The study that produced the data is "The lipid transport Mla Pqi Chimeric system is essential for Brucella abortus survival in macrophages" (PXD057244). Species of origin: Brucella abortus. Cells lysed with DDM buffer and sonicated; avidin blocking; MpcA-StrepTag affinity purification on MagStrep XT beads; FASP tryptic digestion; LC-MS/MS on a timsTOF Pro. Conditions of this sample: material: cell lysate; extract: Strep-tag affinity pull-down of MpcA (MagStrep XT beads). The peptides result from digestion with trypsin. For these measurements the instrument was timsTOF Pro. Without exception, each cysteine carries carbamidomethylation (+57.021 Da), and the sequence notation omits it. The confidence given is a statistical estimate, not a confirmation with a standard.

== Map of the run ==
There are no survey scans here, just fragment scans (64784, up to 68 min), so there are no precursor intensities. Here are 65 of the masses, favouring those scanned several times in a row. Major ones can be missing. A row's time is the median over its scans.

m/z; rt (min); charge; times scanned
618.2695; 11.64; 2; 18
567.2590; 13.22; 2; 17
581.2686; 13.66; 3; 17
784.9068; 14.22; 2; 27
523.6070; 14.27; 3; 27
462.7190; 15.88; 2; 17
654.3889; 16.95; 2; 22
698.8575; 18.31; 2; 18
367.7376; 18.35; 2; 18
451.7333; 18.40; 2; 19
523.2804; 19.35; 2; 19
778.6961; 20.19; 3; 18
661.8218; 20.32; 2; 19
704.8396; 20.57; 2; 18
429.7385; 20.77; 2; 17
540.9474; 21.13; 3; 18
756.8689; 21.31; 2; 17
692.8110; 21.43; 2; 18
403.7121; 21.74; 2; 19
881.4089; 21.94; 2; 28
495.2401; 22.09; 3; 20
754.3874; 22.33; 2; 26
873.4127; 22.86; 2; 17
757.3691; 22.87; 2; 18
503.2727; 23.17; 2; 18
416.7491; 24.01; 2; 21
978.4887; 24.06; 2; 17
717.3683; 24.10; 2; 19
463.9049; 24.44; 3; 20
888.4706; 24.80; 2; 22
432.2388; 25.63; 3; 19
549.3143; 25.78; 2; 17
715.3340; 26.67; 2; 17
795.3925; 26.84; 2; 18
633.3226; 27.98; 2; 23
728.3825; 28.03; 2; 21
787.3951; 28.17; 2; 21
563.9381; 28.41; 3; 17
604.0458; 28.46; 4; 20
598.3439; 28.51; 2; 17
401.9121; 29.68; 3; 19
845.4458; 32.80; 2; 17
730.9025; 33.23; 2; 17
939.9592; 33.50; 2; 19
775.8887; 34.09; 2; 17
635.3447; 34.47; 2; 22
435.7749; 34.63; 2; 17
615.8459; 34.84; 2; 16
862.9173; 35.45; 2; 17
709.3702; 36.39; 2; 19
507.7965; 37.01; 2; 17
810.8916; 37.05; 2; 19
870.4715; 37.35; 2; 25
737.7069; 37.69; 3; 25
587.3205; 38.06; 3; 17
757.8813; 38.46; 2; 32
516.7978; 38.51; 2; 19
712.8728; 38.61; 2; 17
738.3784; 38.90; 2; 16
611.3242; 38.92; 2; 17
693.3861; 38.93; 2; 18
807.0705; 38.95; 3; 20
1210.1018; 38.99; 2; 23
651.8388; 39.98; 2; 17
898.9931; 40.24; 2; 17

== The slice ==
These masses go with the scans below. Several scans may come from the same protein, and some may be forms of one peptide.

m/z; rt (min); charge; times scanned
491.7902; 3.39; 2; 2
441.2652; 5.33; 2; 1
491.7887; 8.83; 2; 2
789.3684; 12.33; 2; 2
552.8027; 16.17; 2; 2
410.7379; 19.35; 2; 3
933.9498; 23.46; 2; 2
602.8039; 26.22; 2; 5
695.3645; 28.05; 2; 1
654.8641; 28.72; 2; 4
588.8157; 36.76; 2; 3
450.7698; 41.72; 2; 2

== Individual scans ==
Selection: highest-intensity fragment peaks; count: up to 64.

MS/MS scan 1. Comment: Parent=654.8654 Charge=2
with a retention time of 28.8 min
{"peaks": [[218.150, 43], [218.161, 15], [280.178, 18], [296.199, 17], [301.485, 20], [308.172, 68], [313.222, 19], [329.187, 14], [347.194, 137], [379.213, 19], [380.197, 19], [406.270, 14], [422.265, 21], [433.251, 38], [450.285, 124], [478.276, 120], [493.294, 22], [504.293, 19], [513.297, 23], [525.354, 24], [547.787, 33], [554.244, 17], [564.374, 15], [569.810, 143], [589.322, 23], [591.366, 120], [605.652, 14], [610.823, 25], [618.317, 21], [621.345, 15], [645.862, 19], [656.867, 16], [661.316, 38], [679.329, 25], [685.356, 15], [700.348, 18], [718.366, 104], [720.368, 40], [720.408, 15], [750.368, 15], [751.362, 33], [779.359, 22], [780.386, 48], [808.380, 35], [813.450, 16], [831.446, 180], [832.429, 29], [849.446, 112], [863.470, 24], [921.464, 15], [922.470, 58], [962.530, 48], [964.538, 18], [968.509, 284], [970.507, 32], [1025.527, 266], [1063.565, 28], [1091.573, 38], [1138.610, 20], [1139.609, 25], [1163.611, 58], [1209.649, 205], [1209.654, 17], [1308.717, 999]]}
Peptide: VALGHIEELEAK 99%
Source protein: Transcriptional regulator, MerR family (BruAb1_0216, Q57FF9)
Labelled peaks:
ion	m/z
y2	218.15
internal-LGH	308.17
y3-H2O	329.19
y3	347.19
a5	450.29
b5	478.28
y10^2	569.81
y5	589.32
b6	591.37
p-H2O^2	645.86
y6-H2O	700.35
y6	718.37
b7	720.41
y7	831.45
b8	849.45
b9	962.53
y8	968.51
y9	1025.53
b10	1091.57
y10	1138.61
y10 iso1	1139.61
y11	1209.65
p	1308.72

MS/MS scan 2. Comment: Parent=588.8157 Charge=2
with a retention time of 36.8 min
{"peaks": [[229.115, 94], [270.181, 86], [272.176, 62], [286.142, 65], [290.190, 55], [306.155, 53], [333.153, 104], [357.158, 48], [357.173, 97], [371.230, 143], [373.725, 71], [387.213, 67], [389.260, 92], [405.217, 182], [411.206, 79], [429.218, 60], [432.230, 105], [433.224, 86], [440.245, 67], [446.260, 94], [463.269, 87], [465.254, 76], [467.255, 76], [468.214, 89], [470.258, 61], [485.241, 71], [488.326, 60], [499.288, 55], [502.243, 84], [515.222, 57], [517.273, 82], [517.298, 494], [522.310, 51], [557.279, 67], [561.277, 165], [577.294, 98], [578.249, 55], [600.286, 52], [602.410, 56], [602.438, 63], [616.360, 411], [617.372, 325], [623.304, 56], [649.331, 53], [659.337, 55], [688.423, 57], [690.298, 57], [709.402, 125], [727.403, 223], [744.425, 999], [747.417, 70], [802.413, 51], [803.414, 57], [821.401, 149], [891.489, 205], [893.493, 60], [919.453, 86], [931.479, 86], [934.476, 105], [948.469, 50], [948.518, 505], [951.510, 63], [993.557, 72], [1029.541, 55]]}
Peptide: DLGFQVEQIK 99%
Source protein: Transcriptional regulator, MerR family (BruAb1_0216, Q57FF9)
Labelled peaks:
ion	m/z
b2	229.12
b3	286.14
y3-NH3	371.23
internal-VEQI	470.26
y4-H2O	499.29
y4	517.30
b5	561.28
y5	616.36
y6-NH3	727.40
y6	744.43
y7	891.49
y8-NH3	931.48
y8	948.52

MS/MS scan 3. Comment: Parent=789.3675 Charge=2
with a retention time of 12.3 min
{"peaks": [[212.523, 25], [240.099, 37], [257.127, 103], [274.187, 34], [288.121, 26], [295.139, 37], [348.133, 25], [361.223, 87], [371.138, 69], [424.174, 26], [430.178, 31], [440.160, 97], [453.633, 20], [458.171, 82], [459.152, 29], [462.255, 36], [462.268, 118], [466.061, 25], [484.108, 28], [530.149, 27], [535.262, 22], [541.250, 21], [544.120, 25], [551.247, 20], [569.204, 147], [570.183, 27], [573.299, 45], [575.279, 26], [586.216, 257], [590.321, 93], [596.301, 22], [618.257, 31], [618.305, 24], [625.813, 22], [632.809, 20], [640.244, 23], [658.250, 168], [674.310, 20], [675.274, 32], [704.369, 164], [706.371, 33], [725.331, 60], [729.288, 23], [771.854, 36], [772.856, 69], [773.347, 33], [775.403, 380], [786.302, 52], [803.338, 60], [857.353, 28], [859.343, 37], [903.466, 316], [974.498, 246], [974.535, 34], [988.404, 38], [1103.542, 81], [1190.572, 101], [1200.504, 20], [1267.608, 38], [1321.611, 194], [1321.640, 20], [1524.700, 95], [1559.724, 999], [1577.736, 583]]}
Peptide: QQMSEAQANQTSVR 99%
Source protein: Flagellar biosynthesis protein FlgM (BruAb1_1479, Q57C27)
Labelled peaks:
ion	m/z
b2-NH3	240.10
b2	257.13
y2	274.19
y3	361.22
b3-NH3	371.14
b4-NH3	458.17
y4	462.27
y5-NH3	573.30
y5	590.32
b6-NH3	658.25
b6	675.27
y6	704.37
y13^2	725.33
y7	775.40
b7-NH3	786.30
b7	803.34
b8-NH3	857.35
y8	903.47
y9	974.50
b9	988.40
y10	1103.54
y11	1190.57
b11-NH3	1200.50
y12	1321.61
p	1577.74

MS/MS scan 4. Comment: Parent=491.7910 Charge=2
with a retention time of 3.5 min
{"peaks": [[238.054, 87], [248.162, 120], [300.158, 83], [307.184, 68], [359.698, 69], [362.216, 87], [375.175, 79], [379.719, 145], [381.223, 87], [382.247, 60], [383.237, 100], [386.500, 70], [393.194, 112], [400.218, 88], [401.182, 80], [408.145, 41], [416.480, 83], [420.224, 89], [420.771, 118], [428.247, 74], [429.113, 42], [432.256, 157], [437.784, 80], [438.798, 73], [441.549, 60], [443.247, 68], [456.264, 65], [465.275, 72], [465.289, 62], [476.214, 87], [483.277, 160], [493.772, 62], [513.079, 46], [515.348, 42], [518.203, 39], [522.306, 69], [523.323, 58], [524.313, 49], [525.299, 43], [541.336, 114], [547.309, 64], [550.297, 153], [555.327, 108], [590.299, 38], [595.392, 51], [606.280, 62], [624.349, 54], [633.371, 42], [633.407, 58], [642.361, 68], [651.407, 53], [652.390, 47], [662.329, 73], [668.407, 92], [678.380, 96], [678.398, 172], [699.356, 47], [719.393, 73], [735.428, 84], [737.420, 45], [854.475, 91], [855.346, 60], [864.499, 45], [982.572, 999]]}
Peptide: KGELLHGKT 99%
Source protein: Transcriptional regulator, MerR family (BruAb1_0216, Q57FF9)
Labelled peaks:
ion	m/z
y2	248.16
internal-GEL	300.16
b7-NH3^2	359.70
b4	428.25
b8^2	432.26
p-NH3^2	483.28
b5-H2O	523.32
b5-NH3	524.31
b5	541.34
y5	555.33
y6	668.41
b6	678.40
b7	735.43
y8	854.48
p	982.57

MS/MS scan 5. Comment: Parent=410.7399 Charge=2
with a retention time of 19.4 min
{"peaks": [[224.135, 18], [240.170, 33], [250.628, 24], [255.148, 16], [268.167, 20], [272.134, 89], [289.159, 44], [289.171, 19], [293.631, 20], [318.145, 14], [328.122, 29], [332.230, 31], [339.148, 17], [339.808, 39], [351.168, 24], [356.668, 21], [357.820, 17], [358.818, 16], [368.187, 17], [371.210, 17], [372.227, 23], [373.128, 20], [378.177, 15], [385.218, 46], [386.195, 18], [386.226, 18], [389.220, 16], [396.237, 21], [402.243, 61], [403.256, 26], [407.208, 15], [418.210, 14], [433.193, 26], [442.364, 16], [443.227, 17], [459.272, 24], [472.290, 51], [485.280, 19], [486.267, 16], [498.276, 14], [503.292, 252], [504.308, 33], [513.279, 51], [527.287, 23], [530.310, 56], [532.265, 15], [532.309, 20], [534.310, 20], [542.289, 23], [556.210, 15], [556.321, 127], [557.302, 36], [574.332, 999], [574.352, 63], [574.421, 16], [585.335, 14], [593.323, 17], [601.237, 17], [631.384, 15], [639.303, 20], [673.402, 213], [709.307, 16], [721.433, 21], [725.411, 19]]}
Peptide: VFPKAMK 45%; alternatively another sequence or form 55%
Source protein: Uncharacterized protein (BruAb1_1045, Q57D90), if the peptide is right
Labelled peaks:
ion	m/z
y4-H2O	459.27
b4	472.29
y5-NH3	557.30
y5	574.33

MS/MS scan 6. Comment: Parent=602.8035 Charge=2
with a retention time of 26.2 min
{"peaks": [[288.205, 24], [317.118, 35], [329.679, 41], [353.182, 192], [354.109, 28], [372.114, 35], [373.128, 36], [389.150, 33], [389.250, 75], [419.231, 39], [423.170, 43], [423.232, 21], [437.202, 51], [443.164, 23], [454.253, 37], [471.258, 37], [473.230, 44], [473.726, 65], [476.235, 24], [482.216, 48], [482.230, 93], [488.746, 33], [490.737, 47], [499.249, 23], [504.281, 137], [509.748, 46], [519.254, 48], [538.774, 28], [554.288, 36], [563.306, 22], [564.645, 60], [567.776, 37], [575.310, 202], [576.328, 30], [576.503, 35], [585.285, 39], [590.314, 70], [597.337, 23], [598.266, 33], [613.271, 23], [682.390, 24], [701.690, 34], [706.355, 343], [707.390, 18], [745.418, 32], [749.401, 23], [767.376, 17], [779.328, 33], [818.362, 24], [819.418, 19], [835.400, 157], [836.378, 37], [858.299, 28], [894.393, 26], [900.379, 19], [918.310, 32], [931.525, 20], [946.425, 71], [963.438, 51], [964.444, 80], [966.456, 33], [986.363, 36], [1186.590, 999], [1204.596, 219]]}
Peptide: QLQEMADTLR 99%
Source protein: Transcriptional regulator, MerR family (BruAb1_0216, Q57FF9)
Labelled peaks:
ion	m/z
y2	288.21
b3-NH3	353.18
internal-QEM	389.15
y3	389.25
a4	471.26
y8-H2O^2	473.23
y8-NH3^2	473.73
y8^2	482.23
b4	499.25
y4	504.28
y9^2	538.77
y5	575.31
b5-NH3	613.27
y6	706.36
y7-NH3	818.36
y7	835.40
b8-NH3	900.38
y8-NH3	946.43
y8	963.44
p	1204.60

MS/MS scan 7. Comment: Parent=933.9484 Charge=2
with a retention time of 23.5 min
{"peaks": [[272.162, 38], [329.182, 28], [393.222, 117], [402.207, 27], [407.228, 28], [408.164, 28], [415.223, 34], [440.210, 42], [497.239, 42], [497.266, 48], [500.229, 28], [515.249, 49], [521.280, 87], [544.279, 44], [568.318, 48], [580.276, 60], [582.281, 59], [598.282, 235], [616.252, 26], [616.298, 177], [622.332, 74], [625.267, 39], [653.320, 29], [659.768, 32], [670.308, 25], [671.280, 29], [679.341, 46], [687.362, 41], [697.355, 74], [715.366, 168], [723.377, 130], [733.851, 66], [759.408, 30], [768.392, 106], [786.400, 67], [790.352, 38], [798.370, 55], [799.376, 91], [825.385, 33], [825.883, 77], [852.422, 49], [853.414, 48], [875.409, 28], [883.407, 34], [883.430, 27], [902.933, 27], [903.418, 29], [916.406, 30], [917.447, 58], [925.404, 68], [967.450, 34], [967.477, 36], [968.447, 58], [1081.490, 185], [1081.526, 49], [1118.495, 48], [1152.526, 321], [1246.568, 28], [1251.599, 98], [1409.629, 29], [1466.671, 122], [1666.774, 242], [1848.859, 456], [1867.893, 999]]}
Peptide: TVAEGGTVANDETTQFAR 99%
Source protein: Flagellar biosynthesis protein FlgM (BruAb1_1479, Q57C27)
Labelled peaks:
ion	m/z
b3	272.16
internal-GTVA	329.18
y3	393.22
b5-H2O	440.21
b6-H2O	497.24
b6	515.25
y4	521.28
b7-H2O	598.28
b7	616.30
y5	622.33
b8-H2O	697.36
b8	715.37
y6	723.38
y14^2	733.85
b9-H2O	768.39
b9	786.40
y15^2	798.37
y16-NH3^2	825.39
y7	852.42
b10-NH3	883.41
y17^2	883.43
y8	967.45
y9	1081.49
y10	1152.53
y11	1251.60
y14	1466.67
y16	1666.77

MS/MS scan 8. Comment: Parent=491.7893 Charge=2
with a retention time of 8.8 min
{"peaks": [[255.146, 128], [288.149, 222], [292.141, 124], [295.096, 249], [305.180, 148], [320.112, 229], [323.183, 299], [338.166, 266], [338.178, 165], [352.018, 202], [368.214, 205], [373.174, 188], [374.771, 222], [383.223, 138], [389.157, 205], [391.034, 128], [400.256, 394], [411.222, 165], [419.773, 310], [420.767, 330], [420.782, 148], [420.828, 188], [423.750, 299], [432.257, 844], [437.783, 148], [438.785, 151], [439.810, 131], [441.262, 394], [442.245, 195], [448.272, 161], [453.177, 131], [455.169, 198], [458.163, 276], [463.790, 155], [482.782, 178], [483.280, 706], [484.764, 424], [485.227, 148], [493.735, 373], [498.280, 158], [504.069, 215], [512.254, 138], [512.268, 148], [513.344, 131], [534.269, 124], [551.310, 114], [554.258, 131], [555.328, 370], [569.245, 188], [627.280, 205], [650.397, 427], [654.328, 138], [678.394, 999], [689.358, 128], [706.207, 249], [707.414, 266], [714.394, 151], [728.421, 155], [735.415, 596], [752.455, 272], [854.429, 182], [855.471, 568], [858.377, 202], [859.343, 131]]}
The same precursor as scan 4, but 5 min later. The peaks in common include scan 4's b6, b7, b8^2 and y5.
Peptide: KGELLHGKT 95%
Source protein: Transcriptional regulator, MerR family (BruAb1_0216, Q57FF9)
Labelled peaks:
ion	m/z
y3	305.18
internal-HGK	323.18
b7^2	368.21
b4-NH3	411.22
b8-NH3^2	423.75
b8^2	432.26
y4	442.25
p-H2O^2	482.78
p-NH3^2	483.28
y5	555.33
y6-H2O	650.40
b6	678.39
b7	735.42

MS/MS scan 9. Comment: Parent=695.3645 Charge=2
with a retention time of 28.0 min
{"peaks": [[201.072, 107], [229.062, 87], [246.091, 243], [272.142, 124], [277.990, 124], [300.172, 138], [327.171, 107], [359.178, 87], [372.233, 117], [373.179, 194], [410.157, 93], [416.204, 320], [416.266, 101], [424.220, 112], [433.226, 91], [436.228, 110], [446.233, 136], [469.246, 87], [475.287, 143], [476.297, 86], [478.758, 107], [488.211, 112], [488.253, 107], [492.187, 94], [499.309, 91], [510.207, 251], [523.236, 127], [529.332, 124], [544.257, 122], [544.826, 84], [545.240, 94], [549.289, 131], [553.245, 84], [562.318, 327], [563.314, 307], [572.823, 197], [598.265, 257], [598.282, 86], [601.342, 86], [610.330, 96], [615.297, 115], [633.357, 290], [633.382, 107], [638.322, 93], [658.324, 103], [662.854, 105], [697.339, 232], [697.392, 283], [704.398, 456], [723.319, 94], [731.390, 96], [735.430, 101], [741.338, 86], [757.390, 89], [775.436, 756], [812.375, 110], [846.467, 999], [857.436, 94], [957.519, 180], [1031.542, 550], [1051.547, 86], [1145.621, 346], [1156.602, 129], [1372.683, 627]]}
Peptide: MNIGQAAAASGISAK 99%
Source protein: Transcriptional regulator, MerR family (BruAb1_0216, Q57FF9)
Labelled peaks:
ion	m/z
b2-NH3	229.06
b2	246.09
b3	359.18
b4	416.20
y5	475.29
y11-H2O^2	478.76
b5	544.26
y6	562.32
y13^2	572.82
b6-NH3	598.27
b6	615.30
y7	633.36
y8	704.40
y9	775.44
y10	846.47
y12	1031.54

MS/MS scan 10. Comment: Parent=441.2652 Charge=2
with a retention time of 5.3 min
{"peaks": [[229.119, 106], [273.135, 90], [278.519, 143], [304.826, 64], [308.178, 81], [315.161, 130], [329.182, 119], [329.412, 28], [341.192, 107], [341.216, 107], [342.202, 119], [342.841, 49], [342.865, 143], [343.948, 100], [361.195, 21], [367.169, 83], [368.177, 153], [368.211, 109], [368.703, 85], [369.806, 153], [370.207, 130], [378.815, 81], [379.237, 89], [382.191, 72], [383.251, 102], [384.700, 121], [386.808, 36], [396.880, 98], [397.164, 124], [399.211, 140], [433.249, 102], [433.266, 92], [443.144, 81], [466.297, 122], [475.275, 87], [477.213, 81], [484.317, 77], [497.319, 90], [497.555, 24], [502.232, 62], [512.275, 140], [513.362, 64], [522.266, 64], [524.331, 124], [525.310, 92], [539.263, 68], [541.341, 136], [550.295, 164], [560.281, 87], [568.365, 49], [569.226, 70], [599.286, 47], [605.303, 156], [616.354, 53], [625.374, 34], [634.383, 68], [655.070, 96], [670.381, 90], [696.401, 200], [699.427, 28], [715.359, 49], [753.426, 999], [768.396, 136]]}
Peptide: KGELLHGK 95%
Source protein: Transcriptional regulator, MerR family (BruAb1_0216, Q57FF9)
Labelled peaks:
ion	m/z
b3	315.16
y3	341.19
b7^2	368.21
y7-NH3^2	368.70
b5	541.34
y6	696.40
y7	753.43

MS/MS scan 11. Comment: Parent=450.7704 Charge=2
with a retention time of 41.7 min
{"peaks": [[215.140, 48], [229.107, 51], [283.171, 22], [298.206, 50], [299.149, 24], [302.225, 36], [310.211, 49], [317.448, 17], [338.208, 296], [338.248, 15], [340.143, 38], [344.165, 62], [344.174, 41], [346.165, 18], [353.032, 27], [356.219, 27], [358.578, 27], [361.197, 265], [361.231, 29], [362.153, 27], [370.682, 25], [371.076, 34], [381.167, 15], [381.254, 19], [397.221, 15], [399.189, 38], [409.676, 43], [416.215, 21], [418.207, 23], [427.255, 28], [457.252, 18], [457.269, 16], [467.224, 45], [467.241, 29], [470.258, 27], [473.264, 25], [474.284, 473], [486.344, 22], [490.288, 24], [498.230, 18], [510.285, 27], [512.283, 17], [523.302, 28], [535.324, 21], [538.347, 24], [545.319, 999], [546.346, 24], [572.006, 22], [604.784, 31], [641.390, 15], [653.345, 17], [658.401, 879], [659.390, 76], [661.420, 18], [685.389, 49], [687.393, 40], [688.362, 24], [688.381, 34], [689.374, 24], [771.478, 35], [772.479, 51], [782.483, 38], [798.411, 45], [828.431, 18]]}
Peptide: ELLALWR 99%
Source protein: Transcriptional regulator, MerR family (BruAb1_0216, Q57FF9)
Labelled peaks:
ion	m/z
a2	215.14
b3-H2O	338.21
y2-NH3	344.17
b3	356.22
y2	361.20
b4	427.26
y3-NH3	457.25
y3	474.28
y4	545.32
y5	658.40
y6	771.48

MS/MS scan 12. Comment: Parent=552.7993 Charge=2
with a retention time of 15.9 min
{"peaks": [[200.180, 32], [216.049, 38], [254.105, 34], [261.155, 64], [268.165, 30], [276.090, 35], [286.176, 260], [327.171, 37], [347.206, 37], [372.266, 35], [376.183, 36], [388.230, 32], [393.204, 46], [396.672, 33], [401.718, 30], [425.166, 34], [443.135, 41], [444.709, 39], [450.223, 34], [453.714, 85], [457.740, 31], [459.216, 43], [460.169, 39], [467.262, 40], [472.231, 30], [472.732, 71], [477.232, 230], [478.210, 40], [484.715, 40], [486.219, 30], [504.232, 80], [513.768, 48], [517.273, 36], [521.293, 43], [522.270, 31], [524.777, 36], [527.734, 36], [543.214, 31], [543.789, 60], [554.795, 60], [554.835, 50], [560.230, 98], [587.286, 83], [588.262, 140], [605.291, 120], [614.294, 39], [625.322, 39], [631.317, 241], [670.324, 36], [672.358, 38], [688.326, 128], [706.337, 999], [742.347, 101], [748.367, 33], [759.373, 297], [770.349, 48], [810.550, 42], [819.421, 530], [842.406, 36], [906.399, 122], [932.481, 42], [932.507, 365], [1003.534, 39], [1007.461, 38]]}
Peptide: TALITQTDNK 99%
Source protein: Transglycosylase SLT domain protein (BruAb1_0067, Q57FU9)
Labelled peaks:
ion	m/z
y2	261.16
b3-H2O	268.17
b3	286.18
y3	376.18
y4-H2O	459.22
y4	477.23
p-H2O^2	543.79
y5-H2O	587.29
y5-NH3	588.26
y5	605.29
y6-H2O	688.33
y6	706.34
y7	819.42
y8	932.51
y9	1003.53
Looks chimeric with: VTM[Oxidation]QNLNDR [z=2] - y4 517.27, y5 631.32, y6 759.37, y8 1007.46

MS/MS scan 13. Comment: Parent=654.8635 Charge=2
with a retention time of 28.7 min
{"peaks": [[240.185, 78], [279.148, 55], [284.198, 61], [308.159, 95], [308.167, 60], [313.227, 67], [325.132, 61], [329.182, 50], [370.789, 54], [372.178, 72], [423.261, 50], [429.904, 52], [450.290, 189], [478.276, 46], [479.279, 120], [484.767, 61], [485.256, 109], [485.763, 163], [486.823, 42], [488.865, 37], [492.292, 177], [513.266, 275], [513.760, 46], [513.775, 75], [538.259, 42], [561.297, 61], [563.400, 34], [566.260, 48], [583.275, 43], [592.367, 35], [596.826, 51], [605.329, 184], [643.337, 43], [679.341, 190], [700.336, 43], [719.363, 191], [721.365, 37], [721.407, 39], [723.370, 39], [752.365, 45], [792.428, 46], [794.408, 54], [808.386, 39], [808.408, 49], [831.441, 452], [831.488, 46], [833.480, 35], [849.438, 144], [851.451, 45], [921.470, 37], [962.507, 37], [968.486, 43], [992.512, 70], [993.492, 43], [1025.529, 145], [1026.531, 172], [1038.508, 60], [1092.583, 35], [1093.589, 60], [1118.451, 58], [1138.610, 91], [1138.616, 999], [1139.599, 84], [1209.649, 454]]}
The same precursor as scan 1 and at about the same time. The peaks in common include scan 1's b5, b8, y7, y9, y10 and y11.
Peptide: VALGHIEELEAK 99%
Source protein: Transcriptional regulator, MerR family (BruAb1_0216, Q57FF9)
Labelled peaks:
ion	m/z
b3	284.20
y3-H2O	329.18
internal-IEE	372.18
b5	478.28
internal-IEEL	485.26
y9^2	513.27
y10-NH3^2	561.30
y11^2	605.33
y7	831.44
b8	849.44
y8	968.49
y9	1025.53
y9 iso1	1026.53
y10	1138.61
y11	1209.65

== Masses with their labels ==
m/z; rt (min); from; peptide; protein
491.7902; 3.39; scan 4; KGELLHGKT; Transcriptional regulator, MerR family (Q57FF9)
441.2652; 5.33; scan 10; KGELLHGK; Transcriptional regulator, MerR family (Q57FF9)
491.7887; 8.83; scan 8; KGELLHGKT; Transcriptional regulator, MerR family (Q57FF9)
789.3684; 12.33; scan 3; QQMSEAQANQTSVR; Flagellar biosynthesis protein FlgM (Q57C27)
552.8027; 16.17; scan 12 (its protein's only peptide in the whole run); TALITQTDNK; Transglycosylase SLT domain protein (Q57FU9) (rests on one peptide)
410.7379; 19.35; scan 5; VFPKAMK (only a guess); Uncharacterized protein (Q57D90), if the peptide is right
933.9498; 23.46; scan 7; TVAEGGTVANDETTQFAR; Flagellar biosynthesis protein FlgM (Q57C27)
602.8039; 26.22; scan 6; QLQEMADTLR; Transcriptional regulator, MerR family (Q57FF9)
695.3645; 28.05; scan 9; MNIGQAAAASGISAK; Transcriptional regulator, MerR family (Q57FF9)
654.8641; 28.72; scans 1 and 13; VALGHIEELEAK; Transcriptional regulator, MerR family (Q57FF9)
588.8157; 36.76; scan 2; DLGFQVEQIK; Transcriptional regulator, MerR family (Q57FF9)
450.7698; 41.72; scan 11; ELLALWR; Transcriptional regulator, MerR family (Q57FF9)

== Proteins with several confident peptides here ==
- Scans 1, 2, 4, 6, 8, 9, 10, 11 and 13: 7 peptides of Transcriptional regulator, MerR family (BruAb1_0216, Q57FF9). These scans cover residues 1-15, 55-71, 83-94, 97-106 and 141-149 of its 149 residues.
- Scans 3 and 7: 2 peptides of Flagellar biosynthesis protein FlgM (BruAb1_1479, Q57C27). These scans cover residues 88-105 and 209-222 of its 308 residues.